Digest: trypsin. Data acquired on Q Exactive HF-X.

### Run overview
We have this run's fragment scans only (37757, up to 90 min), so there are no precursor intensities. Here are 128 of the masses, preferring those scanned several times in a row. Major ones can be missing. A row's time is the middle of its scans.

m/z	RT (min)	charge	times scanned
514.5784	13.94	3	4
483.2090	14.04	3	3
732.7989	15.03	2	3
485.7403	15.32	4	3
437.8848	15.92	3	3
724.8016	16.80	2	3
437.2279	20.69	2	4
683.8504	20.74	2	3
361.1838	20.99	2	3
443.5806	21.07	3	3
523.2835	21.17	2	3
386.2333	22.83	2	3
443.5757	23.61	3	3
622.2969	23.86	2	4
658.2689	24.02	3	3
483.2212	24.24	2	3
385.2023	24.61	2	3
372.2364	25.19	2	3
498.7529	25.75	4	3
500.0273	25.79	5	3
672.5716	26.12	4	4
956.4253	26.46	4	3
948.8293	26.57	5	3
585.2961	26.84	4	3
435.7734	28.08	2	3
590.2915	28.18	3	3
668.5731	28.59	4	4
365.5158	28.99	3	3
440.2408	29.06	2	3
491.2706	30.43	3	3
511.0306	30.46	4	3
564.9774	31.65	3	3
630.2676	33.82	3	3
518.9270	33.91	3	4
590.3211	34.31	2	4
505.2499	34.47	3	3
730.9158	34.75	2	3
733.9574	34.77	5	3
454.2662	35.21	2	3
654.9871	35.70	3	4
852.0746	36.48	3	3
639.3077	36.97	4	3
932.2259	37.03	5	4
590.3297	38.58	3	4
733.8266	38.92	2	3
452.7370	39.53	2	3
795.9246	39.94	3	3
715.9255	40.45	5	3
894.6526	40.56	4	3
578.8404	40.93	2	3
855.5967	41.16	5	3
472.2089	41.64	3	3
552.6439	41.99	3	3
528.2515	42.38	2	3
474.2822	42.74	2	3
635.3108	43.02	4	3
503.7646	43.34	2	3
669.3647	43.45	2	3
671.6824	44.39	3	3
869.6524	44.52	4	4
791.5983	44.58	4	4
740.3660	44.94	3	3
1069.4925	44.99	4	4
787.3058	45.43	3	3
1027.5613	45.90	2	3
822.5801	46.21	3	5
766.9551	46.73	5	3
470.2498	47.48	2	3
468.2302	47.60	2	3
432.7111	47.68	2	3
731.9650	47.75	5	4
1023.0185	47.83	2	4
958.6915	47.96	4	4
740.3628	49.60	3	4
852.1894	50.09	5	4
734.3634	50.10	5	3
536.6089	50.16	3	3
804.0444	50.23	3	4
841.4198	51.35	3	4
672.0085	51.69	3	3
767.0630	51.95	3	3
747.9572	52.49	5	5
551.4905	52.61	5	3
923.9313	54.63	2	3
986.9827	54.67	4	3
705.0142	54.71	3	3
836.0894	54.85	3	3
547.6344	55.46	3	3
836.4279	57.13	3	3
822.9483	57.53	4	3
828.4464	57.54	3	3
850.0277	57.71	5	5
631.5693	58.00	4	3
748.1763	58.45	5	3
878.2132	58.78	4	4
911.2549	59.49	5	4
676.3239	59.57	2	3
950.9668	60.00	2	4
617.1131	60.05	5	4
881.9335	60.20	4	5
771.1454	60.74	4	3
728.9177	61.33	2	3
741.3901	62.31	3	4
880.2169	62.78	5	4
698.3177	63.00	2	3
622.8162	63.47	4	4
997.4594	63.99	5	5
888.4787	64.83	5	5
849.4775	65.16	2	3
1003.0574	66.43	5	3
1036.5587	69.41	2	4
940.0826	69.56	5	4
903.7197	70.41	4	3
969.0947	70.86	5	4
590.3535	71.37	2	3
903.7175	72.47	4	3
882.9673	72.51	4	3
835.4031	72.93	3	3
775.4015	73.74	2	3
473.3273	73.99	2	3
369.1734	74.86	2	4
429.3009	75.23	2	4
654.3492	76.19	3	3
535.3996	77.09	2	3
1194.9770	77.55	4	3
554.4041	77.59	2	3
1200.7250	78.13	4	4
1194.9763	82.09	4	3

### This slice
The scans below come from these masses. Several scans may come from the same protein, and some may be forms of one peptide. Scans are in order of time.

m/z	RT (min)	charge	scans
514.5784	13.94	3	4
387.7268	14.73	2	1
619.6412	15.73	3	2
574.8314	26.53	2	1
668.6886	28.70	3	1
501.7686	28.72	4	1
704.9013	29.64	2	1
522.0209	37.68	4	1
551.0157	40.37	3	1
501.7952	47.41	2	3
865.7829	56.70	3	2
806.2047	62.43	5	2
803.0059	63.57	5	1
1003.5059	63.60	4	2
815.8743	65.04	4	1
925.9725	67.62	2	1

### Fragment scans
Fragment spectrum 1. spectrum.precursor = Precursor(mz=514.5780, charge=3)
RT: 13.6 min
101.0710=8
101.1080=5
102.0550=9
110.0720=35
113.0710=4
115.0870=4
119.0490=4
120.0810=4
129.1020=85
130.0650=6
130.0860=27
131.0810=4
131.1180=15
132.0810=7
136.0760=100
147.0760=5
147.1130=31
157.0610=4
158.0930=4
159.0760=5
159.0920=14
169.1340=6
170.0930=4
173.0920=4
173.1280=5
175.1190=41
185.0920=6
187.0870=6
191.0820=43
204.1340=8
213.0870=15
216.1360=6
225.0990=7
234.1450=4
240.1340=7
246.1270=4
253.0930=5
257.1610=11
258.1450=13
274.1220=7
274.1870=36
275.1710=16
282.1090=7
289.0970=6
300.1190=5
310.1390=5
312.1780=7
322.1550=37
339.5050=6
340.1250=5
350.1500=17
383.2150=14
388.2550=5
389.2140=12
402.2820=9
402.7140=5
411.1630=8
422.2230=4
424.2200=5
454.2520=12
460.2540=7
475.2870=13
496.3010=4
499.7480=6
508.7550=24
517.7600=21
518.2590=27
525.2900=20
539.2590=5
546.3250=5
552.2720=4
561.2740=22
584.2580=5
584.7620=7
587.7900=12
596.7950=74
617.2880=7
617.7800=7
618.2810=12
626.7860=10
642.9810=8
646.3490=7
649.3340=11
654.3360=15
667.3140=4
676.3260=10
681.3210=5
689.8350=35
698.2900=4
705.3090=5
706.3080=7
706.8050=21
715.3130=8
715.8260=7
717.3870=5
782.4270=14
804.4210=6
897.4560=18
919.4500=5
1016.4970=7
Call: YWASHDKEAAAHR
Reliability: 0.99
Not ruled out: none in contention
Peak labels:
101.11 → immonium K
102.06 → immonium E
110.07 → immonium H
131.08 → int(AS-CO)
136.08 → immonium Y
158.09 → y1-NH3
159.08 → int(AS)
159.09 → immonium W
175.12 → y1
225.10 → int(SH)
240.13 → int(KE-H2O)
253.09 → int(HD)
258.15 → int(KE)
312.18 → y2
322.16 → a2
340.13 → int(SHD)
350.15 → b2
383.22 → y3
411.16 → int(ASHD)
454.25 → y4
508.76 → y9-H2O++
517.76 → y9++
518.26 → y9++ iso1
525.29 → y5
552.27 → y10-H2O++
561.27 → y10++
587.79 → y11-H2O++
596.80 → y11++
654.34 → y6
681.32 → y12-NH3++
689.84 → y12++
782.43 → y7
897.46 → y8
1016.50 → y9-H2O

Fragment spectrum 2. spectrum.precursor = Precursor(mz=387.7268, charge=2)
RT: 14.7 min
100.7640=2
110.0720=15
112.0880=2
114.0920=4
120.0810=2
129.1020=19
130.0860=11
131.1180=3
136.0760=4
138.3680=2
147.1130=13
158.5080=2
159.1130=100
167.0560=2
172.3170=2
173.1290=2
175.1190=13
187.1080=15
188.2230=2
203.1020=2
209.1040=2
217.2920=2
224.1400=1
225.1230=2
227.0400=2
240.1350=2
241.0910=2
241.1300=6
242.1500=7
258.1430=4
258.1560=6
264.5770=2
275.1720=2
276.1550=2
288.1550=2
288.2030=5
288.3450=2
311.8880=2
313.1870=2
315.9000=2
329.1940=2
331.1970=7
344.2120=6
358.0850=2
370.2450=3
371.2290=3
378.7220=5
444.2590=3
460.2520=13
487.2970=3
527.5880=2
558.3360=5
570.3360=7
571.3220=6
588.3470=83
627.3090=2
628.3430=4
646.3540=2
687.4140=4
Call: SVTRPSK
Reliability: 0.95
Not ruled out: none in contention
Peak labels:
112.09 → immonium R-NH3
129.10 → y1-H2O
130.09 → y1-NH3
147.11 → y1
159.11 → a2
187.11 → b2
258.16 → int(TR)
288.16 → b3
313.19 → y3-H2O
331.20 → y3
344.21 → y6++
378.72 → parent-H2O++
444.26 → b4
487.30 → y4
570.34 → y5-H2O
571.32 → y5-NH3
588.35 → y5
628.34 → b6
687.41 → y6

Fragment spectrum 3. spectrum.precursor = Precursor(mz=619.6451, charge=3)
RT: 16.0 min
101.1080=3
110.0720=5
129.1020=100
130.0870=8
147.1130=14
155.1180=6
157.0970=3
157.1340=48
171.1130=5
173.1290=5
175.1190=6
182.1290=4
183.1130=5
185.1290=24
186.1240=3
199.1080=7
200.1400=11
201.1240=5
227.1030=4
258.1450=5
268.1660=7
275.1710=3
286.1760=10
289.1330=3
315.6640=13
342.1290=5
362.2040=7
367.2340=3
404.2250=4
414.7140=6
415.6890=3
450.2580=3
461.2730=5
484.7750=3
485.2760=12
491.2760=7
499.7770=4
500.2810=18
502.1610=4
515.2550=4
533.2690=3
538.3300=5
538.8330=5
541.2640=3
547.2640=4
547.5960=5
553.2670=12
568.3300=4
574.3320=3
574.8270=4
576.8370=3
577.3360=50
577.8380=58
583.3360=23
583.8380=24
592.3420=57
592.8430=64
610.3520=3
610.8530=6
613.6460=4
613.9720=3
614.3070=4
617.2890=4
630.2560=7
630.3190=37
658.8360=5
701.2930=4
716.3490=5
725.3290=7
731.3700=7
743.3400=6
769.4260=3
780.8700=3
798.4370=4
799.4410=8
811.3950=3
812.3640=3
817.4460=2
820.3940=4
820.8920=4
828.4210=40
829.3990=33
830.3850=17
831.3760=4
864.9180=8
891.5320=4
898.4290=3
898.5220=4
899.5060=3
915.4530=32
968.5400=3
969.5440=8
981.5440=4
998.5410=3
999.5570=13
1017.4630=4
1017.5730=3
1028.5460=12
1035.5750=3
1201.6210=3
Call: KAPEDC(+57.02)KLSPTPEQTR
Reliability: 0.99
Not ruled out: none in contention
Peak labels:
101.11 → a1
175.12 → y1
182.13 → b2-H2O
183.11 → b2-NH3
200.14 → b2
315.66 → y5++
342.13 → int(PED)
404.23 → y3
414.71 → y7++
502.16 → int(PEDC(+57.02))
515.26 → b9++
533.27 → y4
541.26 → b5
553.27 → y14+++
613.65 → parent-H2O+++
613.97 → parent-NH3+++
614.31 → b11++
630.26 → int(PEDC(+57.02)K)
630.32 → y5
658.84 → y11++
701.29 → b6
716.35 → y12++
731.37 → y6
743.34 → int(PEDC(+57.02)KL)
780.87 → y13++
811.40 → y7-NH3
812.36 → b7-NH3
820.39 → y14-H2O++
820.89 → y14-H2O++ iso1
828.42 → y7
864.92 → y15++
898.43 → y8-NH3
915.45 → y8
1028.55 → y9

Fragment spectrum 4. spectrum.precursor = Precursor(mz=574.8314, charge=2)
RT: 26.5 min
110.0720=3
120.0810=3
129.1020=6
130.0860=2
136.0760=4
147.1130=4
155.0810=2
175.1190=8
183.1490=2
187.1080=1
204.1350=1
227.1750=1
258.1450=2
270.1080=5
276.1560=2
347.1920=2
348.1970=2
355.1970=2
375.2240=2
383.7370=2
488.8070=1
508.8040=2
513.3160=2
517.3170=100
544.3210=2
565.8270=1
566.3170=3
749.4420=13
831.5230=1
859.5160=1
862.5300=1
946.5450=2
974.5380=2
Call: DGPLPRPQLR
Reliability: 0.99
Not ruled out: none in contention
Peak labels:
155.08 → int(GP)
175.12 → y1
270.11 → b3
375.22 → y6-NH3++
383.74 → y6++
488.81 → y8++
508.80 → y9-NH3++
513.32 → y4
517.32 → y9++
565.83 → parent-H2O++
566.32 → parent-NH3++
749.44 → y6-NH3
862.53 → y7-NH3
946.55 → a9
974.54 → b9

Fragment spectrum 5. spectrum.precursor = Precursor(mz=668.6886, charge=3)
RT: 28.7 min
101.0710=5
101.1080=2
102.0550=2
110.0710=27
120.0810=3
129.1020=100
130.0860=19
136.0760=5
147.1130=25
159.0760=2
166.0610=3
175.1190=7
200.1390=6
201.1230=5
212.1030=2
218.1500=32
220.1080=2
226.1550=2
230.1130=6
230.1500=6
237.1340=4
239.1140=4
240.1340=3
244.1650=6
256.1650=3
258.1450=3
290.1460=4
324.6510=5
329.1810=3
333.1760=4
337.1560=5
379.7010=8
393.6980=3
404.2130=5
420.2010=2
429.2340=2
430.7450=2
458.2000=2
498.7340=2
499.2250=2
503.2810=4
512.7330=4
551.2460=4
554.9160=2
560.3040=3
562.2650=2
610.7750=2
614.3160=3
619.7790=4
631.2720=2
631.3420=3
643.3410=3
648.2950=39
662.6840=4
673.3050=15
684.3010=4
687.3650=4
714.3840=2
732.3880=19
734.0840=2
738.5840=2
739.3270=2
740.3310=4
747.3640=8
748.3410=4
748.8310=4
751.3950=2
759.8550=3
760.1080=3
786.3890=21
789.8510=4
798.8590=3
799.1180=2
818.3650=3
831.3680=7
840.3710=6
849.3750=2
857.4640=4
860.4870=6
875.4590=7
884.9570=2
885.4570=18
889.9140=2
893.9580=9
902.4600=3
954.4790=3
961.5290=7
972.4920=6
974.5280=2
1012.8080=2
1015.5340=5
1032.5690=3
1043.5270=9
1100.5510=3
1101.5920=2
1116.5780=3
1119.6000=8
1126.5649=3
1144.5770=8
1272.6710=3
Call: TWRNDLVSATKTQVADAK
Reliability: 0.99
Not ruled out: none in contention
Peak labels:
101.07 → immonium Q
101.11 → immonium K
129.10 → y1-H2O
130.09 → y1-NH3
147.11 → y1
159.08 → int(SA)
200.14 → y2-H2O
201.12 → y2-NH3
212.10 → int(TQ-H2O)
218.15 → y2
230.11 → int(TQ)
230.15 → int(TK)
240.13 → int(VSA-H2O)
258.15 → int(VSA)
329.18 → int(TQV)
333.18 → y3
337.16 → b5++
393.70 → b6++
404.21 → y4
430.75 → y8++
503.28 → y5
560.30 → y11++
614.32 → y6-NH3
631.34 → y6
662.68 → parent-H2O+++
673.31 → b5
687.37 → b12++
714.38 → y7-H2O
732.39 → y7
751.40 → b13++
786.39 → b6
857.46 → a7
860.49 → y8
884.96 → b16-H2O++
885.46 → b7
893.96 → b16++
954.48 → b8-H2O
961.53 → y9
972.49 → b8
1015.53 → y10-NH3
1032.57 → y10
1043.53 → b9
1101.59 → y11-H2O
1116.58 → a10
1119.60 → y11
1126.56 → b10-H2O
1144.58 → b10
1272.67 → b11
Apparently also in the isolation window: HTTERDFHVDEQTTVKVPMMNR (4+, m/z 668.57): y1 175.12, b2 239.11, y3 420.20, y4 551.25, y5 648.30, b6 740.33, y6 747.36, y7 875.46, y8 974.53

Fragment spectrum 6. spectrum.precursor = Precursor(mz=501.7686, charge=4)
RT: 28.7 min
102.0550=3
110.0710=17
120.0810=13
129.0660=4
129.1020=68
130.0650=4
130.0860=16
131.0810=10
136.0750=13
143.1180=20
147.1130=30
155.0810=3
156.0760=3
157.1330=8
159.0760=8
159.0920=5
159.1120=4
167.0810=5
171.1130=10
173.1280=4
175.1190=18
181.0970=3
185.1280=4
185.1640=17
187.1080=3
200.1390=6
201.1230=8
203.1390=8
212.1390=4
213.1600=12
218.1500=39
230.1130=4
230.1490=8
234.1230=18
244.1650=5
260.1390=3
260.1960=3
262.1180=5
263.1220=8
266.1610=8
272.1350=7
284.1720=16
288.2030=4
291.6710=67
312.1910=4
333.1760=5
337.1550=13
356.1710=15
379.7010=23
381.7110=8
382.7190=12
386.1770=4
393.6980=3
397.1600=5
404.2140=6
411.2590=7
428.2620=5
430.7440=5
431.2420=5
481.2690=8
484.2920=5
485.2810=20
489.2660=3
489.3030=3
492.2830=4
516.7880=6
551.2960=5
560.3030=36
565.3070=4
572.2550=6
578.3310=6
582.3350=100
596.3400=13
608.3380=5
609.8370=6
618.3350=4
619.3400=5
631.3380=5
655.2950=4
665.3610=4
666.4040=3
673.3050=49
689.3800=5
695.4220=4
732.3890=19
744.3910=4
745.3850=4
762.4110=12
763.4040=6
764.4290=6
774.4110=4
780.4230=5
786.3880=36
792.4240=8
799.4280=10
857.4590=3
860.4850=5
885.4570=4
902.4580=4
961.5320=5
Same neutral mass as scan 5, at another charge and at about the same time. Shared peaks include scan 5's y3, y4, y6, y7, y8, y8++, y9 and y11++.
Call: TWRNDLVSATKTQVADAK
Reliability: 0.99
Not ruled out: none in contention
Peak labels:
129.10 → y1-H2O
130.09 → y1-NH3
147.11 → y1
159.09 → immonium W
200.14 → y2-H2O
201.12 → y2-NH3
218.15 → y2
260.14 → a2
333.18 → y3
337.16 → b5++
386.18 → int(RND)
393.70 → b6++
404.21 → y4
430.74 → y8++
431.24 → y8++ iso1
481.27 → y9++
516.79 → y10++
551.30 → y11-H2O++
560.30 → y11++
572.26 → int(WRND)
609.84 → y12++
631.34 → y6
655.30 → b5-H2O
673.31 → b5
732.39 → y7
786.39 → b6
857.46 → a7
860.49 → y8
885.46 → b7
961.53 → y9

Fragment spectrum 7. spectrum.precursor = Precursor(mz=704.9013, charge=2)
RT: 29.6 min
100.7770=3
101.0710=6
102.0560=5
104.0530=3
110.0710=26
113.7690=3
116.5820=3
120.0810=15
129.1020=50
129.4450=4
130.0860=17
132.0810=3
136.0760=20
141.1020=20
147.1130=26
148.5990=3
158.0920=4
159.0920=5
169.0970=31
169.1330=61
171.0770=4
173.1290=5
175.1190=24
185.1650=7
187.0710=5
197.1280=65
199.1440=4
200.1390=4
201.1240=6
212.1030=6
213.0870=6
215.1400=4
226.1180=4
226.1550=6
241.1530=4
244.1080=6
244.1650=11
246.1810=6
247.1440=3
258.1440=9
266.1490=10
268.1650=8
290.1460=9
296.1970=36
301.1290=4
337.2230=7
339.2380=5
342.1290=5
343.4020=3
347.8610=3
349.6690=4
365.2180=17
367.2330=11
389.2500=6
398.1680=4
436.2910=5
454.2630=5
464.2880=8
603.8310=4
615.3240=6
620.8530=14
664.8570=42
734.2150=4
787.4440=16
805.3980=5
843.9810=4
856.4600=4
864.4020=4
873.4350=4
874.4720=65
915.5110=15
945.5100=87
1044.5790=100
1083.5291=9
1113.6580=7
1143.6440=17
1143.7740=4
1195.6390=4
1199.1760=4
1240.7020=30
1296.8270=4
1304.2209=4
Call: PAPVVASGNQVTLR
Reliability: 0.99
Not ruled out: none in contention
Peak labels:
101.07 → immonium Q
141.10 → a2
158.09 → y1-NH3
169.10 → b2
169.13 → int(PV-CO)
173.13 → int(VT-CO)
175.12 → y1
197.13 → int(PV)
199.14 → int(VV)
201.12 → int(VT)
215.14 → int(TL)
258.14 → int(VAS)
266.15 → b3
268.17 → int(APV)
296.20 → int(PVV)
337.22 → a4
365.22 → b4
367.23 → int(APVV)
389.25 → y3
436.29 → a5
454.26 → int(PVVAS)
464.29 → b5
620.85 → y12++
787.44 → y7
856.46 → y8-H2O
874.47 → y8
945.51 → y9
1044.58 → y10
1143.64 → y11
1240.70 → y12

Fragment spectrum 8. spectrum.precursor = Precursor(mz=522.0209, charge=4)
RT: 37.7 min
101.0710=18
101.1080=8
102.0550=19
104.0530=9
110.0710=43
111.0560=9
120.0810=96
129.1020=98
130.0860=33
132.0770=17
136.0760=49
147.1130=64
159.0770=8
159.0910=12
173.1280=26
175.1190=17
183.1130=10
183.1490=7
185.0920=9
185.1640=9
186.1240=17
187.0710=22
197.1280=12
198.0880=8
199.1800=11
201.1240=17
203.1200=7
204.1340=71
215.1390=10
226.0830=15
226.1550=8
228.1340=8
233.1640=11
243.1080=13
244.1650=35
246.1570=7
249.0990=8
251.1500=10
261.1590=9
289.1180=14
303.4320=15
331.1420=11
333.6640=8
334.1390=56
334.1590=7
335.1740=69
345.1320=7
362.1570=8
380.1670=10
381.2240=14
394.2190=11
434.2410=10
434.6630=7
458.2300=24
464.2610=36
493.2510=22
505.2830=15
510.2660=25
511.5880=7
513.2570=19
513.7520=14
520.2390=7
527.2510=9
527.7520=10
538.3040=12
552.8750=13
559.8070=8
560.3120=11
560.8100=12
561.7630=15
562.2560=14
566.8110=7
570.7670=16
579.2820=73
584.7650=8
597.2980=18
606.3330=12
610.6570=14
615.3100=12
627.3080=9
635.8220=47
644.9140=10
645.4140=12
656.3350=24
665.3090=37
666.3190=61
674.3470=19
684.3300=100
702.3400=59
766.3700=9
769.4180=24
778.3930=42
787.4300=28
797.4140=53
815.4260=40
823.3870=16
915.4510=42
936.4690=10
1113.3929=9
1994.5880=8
Call: ELRESSLLNQHIC(+57.02)AVMGK
Reliability: 0.99
Not ruled out: none in contention
Peak labels:
101.07 → immonium Q
101.11 → immonium K
102.06 → a1
104.05 → immonium M
110.07 → immonium H
129.10 → y1-H2O
130.09 → y1-NH3
147.11 → y1
173.13 → int(SL-CO)
183.11 → int(SL-H2O)
186.12 → y2-H2O
201.12 → int(SL)
204.13 → y2
215.14 → a2
228.13 → int(LN)
243.11 → int(NQ)
251.15 → int(HI)
331.14 → int(C(+57.02)AV)
335.17 → y3
380.17 → int(NQH)
381.22 → b3-H2O
434.24 → y4
458.23 → y8++
493.25 → int(LNQH)
505.28 → y5
510.27 → b4-H2O
570.77 → y10-NH3++
579.28 → y10++
597.30 → b5-H2O
615.31 → b5
627.31 → y11-NH3++
635.82 → y11++
665.31 → y6
674.35 → a6
684.33 → b6-H2O
702.34 → b6
778.39 → y7
787.43 → a7
797.41 → b7-H2O
815.43 → b7
915.45 → y8

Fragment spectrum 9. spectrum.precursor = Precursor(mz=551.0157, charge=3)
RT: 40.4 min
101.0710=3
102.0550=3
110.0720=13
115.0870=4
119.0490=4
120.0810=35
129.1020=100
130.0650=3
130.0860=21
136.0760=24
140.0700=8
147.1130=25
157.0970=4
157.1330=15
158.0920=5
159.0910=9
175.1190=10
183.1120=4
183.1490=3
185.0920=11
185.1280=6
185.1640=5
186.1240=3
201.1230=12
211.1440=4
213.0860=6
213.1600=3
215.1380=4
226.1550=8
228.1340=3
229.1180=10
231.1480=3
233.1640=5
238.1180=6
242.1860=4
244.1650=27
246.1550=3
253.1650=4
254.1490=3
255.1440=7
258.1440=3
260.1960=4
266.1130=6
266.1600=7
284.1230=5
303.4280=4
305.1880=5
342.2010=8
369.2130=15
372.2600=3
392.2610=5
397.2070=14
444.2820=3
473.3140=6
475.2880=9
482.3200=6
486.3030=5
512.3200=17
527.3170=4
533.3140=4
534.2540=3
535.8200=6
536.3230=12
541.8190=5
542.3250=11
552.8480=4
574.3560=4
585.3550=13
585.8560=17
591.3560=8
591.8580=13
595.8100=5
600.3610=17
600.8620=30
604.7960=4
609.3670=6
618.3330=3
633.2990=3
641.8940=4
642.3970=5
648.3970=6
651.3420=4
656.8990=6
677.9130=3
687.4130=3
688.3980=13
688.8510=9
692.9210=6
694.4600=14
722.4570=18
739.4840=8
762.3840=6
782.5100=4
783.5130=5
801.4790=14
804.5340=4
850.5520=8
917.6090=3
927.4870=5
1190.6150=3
Call: LRLEPLKLNVGGTIK
Reliability: 0.99
Not ruled out: none in contention
Peak labels:
102.06 → immonium E
129.10 → y1-H2O
130.09 → y1-NH3
147.11 → y1
201.12 → y4-NH3++
242.19 → y2-H2O
253.17 → b2-NH3
260.20 → y2
305.19 → b5++
473.31 → b8-H2O++
475.29 → y5
482.32 → b8++
512.32 → b4
574.36 → y6
591.36 → b5-H2O
609.37 → b5
687.41 → b13-H2O++
688.40 → y7
694.46 → a6
722.46 → b6
801.48 → y8
850.55 → b7

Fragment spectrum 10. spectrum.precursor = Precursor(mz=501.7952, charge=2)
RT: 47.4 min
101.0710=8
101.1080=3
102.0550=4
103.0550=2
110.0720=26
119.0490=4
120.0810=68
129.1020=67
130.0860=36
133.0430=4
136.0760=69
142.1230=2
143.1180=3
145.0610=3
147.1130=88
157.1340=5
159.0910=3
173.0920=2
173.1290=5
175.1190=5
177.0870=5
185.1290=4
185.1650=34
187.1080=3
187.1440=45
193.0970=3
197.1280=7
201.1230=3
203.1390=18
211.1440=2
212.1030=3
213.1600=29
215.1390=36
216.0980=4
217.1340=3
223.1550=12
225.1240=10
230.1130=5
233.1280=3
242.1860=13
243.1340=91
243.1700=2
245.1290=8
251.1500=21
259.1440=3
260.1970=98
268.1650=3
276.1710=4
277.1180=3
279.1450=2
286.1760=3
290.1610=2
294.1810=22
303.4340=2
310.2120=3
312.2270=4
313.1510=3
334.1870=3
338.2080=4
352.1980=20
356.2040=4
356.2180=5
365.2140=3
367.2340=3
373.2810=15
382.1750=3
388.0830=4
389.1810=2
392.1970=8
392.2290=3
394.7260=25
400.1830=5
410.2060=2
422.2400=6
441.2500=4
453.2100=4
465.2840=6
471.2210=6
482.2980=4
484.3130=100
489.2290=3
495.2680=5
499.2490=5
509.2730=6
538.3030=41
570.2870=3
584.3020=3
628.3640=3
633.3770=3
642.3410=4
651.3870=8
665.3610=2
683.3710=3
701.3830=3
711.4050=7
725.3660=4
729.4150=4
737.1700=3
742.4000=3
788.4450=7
Call: TIHLPFFK
Reliability: 0.99
Not ruled out: none in contention
Peak labels:
101.11 → immonium K
110.07 → immonium H
120.08 → immonium F
129.10 → y1-H2O
130.09 → y1-NH3
147.11 → y1
187.14 → a2
197.13 → b2-H2O
215.14 → b2
276.17 → y2-H2O
294.18 → y2
334.19 → b3-H2O
352.20 → b3
392.20 → int(PFF)
394.73 → y6++
441.25 → y3
465.28 → b4
495.27 → int(HLPF)
538.30 → y4
651.39 → y5
788.45 → y6

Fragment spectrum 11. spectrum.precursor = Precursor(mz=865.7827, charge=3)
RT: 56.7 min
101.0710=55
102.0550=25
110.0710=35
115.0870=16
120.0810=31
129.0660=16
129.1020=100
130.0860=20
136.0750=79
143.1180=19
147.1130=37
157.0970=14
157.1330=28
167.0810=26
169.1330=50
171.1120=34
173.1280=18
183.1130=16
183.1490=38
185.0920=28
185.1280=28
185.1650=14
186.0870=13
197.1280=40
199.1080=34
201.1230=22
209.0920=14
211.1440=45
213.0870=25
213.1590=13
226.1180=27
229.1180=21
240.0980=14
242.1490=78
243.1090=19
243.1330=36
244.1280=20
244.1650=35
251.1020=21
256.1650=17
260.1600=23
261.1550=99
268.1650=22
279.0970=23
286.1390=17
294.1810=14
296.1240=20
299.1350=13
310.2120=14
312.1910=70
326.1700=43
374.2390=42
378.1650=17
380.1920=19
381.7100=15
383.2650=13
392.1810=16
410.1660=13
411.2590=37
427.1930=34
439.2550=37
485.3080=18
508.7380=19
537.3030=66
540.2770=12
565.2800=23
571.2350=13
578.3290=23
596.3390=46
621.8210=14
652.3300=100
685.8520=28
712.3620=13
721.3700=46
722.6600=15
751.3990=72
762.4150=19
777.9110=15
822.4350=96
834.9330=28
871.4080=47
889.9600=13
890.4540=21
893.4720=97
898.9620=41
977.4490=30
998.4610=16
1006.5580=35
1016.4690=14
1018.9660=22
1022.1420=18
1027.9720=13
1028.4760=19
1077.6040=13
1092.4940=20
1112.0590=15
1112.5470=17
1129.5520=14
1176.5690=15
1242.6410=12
Call: EIHHSFQHLLQALNQPSNQLQL
Reliability: 0.99
Not ruled out: none in contention
Peak labels:
101.07 → immonium Q
102.06 → a1
110.07 → immonium H
120.08 → immonium F
242.15 → y2-H2O
243.13 → b2
260.16 → y2
380.19 → b3
508.74 → b8++
565.28 → b9++
621.82 → b10++
685.85 → b11++
712.36 → b12-H2O++
721.37 → b12++
777.91 → b13++
834.93 → b14++
889.96 → b15-H2O++
890.45 → b15-NH3++
898.96 → b15++
998.46 → b8-H2O
1016.47 → b8
1112.06 → b19++
1129.55 → b9
1242.64 → b10

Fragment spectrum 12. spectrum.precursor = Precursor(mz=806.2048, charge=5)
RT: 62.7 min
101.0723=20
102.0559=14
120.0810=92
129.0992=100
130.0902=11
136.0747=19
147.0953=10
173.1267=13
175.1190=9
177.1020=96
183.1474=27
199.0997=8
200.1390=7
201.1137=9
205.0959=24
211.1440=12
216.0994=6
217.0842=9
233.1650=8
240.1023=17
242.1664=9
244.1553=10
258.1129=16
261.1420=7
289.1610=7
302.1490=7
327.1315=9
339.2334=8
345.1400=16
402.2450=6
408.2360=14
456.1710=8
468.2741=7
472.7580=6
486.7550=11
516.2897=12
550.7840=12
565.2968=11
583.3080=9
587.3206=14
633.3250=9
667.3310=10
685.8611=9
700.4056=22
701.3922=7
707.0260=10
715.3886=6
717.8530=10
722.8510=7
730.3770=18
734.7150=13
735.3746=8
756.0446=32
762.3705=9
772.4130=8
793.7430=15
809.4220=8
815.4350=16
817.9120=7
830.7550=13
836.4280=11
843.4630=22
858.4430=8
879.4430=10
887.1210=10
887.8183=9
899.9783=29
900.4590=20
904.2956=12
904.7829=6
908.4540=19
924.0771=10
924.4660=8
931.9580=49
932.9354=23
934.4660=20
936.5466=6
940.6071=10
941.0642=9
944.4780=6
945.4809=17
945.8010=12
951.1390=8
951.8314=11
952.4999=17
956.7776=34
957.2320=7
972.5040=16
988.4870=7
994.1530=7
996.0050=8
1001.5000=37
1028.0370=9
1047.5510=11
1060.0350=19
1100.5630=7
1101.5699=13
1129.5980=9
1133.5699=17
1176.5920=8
Call: GFPIKEDFLEQSEQLFGAKPMSLTGM(+15.99)KGEDLANINR
Reliability: 0.99
Not ruled out: none in contention
Peak labels:
101.07 → immonium Q
102.06 → immonium E
120.08 → immonium F
175.12 → y1
177.10 → a2
183.15 → int(PI-CO)
200.14 → int(AK)
205.10 → b2
211.14 → int(PI)
216.10 → int(QS)
289.16 → y2
302.15 → b3
327.13 → int(EQS-H2O)
345.14 → int(EQS)
402.25 → y3
516.29 → y4
565.30 → y10++
583.31 → int(PIKED)
587.32 → y5
667.33 → y12++
700.41 → y6
707.03 → y20+++
717.85 → y13++
730.38 → int(PIKEDF)
756.04 → y21+++
793.74 → y22+++
815.44 → y7
817.91 → y15++
836.43 → y23+++
879.44 → y24+++
908.45 → y25+++
931.96 → y17++
934.47 → b8
944.48 → y8
951.14 → y26+++
994.15 → y27+++
996.01 → y18++
1001.50 → y9
1028.04 → y20-CH4SO++
1047.55 → b9
1060.04 → y20++
1101.57 → y21-CH4SO++
1129.60 → y10
1133.57 → y21++
1176.59 → b10

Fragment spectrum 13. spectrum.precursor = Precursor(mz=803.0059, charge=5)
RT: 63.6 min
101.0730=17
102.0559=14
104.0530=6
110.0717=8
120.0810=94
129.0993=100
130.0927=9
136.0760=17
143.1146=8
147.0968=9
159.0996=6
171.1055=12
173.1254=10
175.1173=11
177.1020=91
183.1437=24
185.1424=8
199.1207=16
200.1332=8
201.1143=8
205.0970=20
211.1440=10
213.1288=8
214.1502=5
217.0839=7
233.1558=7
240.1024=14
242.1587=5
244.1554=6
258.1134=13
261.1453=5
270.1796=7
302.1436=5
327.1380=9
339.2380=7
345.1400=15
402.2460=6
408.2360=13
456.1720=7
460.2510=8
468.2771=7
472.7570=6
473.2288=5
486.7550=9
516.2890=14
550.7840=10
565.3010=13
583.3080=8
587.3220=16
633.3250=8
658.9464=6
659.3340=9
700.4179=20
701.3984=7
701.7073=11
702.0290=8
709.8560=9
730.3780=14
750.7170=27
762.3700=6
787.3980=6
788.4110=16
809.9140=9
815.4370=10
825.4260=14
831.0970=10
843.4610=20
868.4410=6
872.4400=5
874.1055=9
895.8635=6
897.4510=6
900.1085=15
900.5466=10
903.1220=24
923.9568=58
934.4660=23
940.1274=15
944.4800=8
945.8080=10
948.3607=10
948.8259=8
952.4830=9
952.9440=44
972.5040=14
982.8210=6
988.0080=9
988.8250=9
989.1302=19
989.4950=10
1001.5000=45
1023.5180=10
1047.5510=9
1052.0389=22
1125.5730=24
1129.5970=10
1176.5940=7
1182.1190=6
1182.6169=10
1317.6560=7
Against scan 12, this peptide measures about 15.99 Da lighter. The peaks in common include scan 12's y3, y4, y5, y7, y8, y9, y10 and y10++. Moved by the same mass, divided by the ion's charge: that scan's y12++ to 659.33, y13++ to 709.86, y15++ to 809.91, y17++ to 923.96, y18++ to 988.01.
Call: GFPIKEDFLEQSEQLFGAKPMSLTGMKGEDLANINR
Reliability: 0.99
Not ruled out: none in contention
Peak labels:
102.06 → immonium E
104.05 → immonium M
120.08 → immonium F
175.12 → y1
177.10 → a2
205.10 → b2
211.14 → int(PI)
217.08 → int(SE)
339.24 → int(PIK)
345.14 → int(EQS)
402.25 → y3
516.29 → y4
565.30 → y10++
583.31 → int(PIKED)
587.32 → y5
659.33 → y12++
709.86 → y13++
730.38 → int(PIKEDF)
750.72 → y21+++
787.40 → b7
788.41 → y22+++
809.91 → y15++
815.44 → y7
831.10 → y23+++
872.44 → b15-H2O++
874.11 → y24+++
903.12 → y25+++
923.96 → y17++
934.47 → b8
944.48 → y8
945.81 → y26+++
988.01 → y18++
988.83 → y27+++
1001.50 → y9
1023.52 → y19++
1047.55 → b9
1052.04 → y20++
1125.57 → y21++
1129.60 → y10
1176.59 → b10
1182.12 → y22++
1182.62 → y22++ iso1
1317.66 → y12

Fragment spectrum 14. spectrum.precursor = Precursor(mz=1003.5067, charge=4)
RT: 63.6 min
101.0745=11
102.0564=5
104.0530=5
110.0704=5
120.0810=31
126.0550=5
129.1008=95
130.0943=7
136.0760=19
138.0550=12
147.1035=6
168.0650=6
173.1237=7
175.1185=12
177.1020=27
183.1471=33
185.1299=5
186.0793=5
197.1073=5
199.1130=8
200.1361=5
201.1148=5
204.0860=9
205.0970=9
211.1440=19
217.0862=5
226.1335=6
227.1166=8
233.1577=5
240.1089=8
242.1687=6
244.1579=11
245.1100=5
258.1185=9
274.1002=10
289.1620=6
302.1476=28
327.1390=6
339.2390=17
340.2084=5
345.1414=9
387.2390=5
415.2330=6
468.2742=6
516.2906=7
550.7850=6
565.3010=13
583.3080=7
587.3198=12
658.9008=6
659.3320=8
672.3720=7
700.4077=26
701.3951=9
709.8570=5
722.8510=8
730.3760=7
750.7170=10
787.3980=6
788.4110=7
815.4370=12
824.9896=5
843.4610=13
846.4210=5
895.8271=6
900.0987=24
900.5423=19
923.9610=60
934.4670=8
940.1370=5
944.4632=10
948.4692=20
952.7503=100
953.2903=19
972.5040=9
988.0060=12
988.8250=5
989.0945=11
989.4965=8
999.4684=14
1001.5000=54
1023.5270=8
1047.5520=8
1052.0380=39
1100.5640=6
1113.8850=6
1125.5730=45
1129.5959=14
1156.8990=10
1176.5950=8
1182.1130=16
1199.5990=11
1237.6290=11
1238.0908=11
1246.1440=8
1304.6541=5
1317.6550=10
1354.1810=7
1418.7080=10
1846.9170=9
The same neutral mass as scan 13, in a different charge state and at about the same time. The peaks in common include scan 13's y18++, y19++, y20++, y21++, y21+++, y22++, y22+++ and y27+++.
Call: GFPIKEDFLEQSEQLFGAKPMSLTGMKGEDLANINR
Reliability: 0.99
Not ruled out: none in contention
Peak labels:
102.06 → immonium E
104.05 → immonium M
120.08 → immonium F
175.12 → y1
177.10 → a2
183.15 → int(PI-CO)
185.13 → int(LA)
205.10 → b2
211.14 → int(PI)
289.16 → y2
302.15 → b3
339.24 → int(PIK)
345.14 → int(EQS)
387.24 → a4
415.23 → b4
516.29 → y4
565.30 → y10++
583.31 → int(PIKED)
659.33 → y12++
672.37 → b6
700.41 → y6
709.86 → y13++
730.38 → int(PIKEDF)
750.72 → y21+++
787.40 → b7
788.41 → y22+++
815.44 → y7
923.96 → y17++
934.47 → b8
988.01 → y18++
988.83 → y27+++
1001.50 → y9
1023.53 → y19++
1047.55 → b9
1052.04 → y20++
1113.89 → y30+++
1125.57 → y21++
1129.60 → y10
1156.90 → y31+++
1176.60 → b10
1182.11 → y22++
1199.60 → y32+++
1237.63 → y23-NH3++
1246.14 → y23++
1304.65 → b11
1317.66 → y12
1354.18 → y25++
1418.71 → y13
1846.92 → y17

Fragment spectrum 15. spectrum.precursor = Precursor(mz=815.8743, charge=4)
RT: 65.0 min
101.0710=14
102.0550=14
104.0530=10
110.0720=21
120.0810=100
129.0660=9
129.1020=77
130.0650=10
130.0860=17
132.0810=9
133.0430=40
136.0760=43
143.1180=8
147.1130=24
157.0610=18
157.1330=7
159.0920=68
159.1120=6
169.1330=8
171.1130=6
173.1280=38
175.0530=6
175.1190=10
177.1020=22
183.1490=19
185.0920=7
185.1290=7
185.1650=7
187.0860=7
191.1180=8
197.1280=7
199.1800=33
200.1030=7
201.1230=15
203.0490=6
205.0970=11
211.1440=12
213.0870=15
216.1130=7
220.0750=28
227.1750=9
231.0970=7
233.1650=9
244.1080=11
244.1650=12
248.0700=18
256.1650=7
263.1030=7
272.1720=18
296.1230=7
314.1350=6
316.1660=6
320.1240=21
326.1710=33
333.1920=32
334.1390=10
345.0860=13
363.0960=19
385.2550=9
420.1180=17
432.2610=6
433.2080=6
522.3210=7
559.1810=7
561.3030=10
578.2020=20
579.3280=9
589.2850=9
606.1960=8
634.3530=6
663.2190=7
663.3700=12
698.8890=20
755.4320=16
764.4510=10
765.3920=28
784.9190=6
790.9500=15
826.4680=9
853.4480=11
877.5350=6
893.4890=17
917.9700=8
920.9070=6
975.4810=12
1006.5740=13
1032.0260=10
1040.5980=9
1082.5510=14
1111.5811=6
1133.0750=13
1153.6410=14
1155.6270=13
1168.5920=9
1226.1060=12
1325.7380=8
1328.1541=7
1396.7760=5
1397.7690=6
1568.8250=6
Call: C(+57.02)SDGWGFDATTLDEHGNMLFLKGEFVWK
Reliability: 0.99
Not ruled out: none in contention
Peak labels:
102.06 → immonium E
104.05 → immonium M
110.07 → immonium H
120.08 → immonium F
129.10 → y1-H2O
130.09 → y1-NH3
133.04 → a1
147.11 → y1
159.09 → immonium W
177.10 → int(GF-CO)
205.10 → int(GF)
216.11 → int(GW-CO)
220.08 → a2
244.11 → int(GW)
248.07 → b2
263.10 → int(FD)
316.17 → y2-NH3
320.12 → int(GFD)
333.19 → y2
334.14 → int(FDA)
345.09 → b3-H2O
363.10 → b3
420.12 → b4
432.26 → y3
433.21 → int(GEFV)
578.20 → a5
579.33 → y4
606.20 → b5
663.22 → b6
765.39 → y6
784.92 → y13++
853.45 → y14++
893.49 → y7
917.97 → y15++
975.48 → y16++
1006.57 → y8
1032.03 → y17++
1082.55 → y18++
1133.08 → y19++
1153.64 → y9
1168.59 → y20++
1226.11 → y21++
1328.15 → y23++
1397.77 → y11
1568.83 → y13

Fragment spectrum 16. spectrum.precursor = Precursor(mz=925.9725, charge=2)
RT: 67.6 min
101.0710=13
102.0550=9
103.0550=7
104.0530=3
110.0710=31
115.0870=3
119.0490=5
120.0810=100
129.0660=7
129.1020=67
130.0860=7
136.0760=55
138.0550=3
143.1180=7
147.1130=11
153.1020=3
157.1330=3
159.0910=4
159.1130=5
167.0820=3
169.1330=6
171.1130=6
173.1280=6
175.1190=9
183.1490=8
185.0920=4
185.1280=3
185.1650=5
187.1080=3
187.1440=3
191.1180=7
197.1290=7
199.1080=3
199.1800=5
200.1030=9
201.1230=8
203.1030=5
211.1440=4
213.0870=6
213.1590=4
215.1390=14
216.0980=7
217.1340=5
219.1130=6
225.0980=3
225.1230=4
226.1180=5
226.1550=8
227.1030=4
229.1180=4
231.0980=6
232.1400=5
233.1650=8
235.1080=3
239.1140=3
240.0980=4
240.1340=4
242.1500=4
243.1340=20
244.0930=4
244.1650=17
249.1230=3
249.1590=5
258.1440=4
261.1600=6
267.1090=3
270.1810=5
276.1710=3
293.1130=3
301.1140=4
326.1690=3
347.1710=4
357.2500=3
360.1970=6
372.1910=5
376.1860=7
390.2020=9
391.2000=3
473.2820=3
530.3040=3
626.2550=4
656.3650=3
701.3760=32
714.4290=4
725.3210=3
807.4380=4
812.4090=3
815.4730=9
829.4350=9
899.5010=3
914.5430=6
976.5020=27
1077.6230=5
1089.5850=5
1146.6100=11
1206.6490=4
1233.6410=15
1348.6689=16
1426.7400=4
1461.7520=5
Call: ELFLDSGIFQPMLQGR
Reliability: 0.99
Not ruled out: none in contention
Peak labels:
101.07 → immonium Q
102.06 → a1
104.05 → immonium M
120.08 → immonium F
175.12 → y1
215.14 → a2
225.12 → b2-H2O
232.14 → y2
240.13 → int(SGI-H2O)
243.13 → b2
258.14 → int(SGI)
360.20 → y3
372.19 → b3-H2O
376.19 → int(FLD)
390.20 → b3
473.28 → y4
701.38 → y6
812.41 → y7-NH3
829.44 → y7
976.50 → y8
1089.59 → y9
1146.61 → y10
1233.64 → y11
1348.67 → y12
1461.75 → y13

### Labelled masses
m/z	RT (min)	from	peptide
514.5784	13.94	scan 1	YWASHDKEAAAHR
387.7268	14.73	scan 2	SVTRPSK
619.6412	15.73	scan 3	KAPEDC(+57.02)KLSPTPEQTR
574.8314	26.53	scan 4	DGPLPRPQLR
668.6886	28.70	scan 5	TWRNDLVSATKTQVADAK
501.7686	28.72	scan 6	TWRNDLVSATKTQVADAK
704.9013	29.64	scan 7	PAPVVASGNQVTLR
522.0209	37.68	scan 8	ELRESSLLNQHIC(+57.02)AVMGK
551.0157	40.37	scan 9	LRLEPLKLNVGGTIK
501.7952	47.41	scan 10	TIHLPFFK
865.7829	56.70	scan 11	EIHHSFQHLLQALNQPSNQLQL
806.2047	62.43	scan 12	GFPIKEDFLEQSEQLFGAKPMSLTGM(+15.99)KGEDLANINR
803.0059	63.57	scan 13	GFPIKEDFLEQSEQLFGAKPMSLTGMKGEDLANINR
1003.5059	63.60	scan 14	GFPIKEDFLEQSEQLFGAKPMSLTGMKGEDLANINR
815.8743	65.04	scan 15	C(+57.02)SDGWGFDATTLDEHGNMLFLKGEFVWK
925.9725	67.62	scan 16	ELFLDSGIFQPMLQGR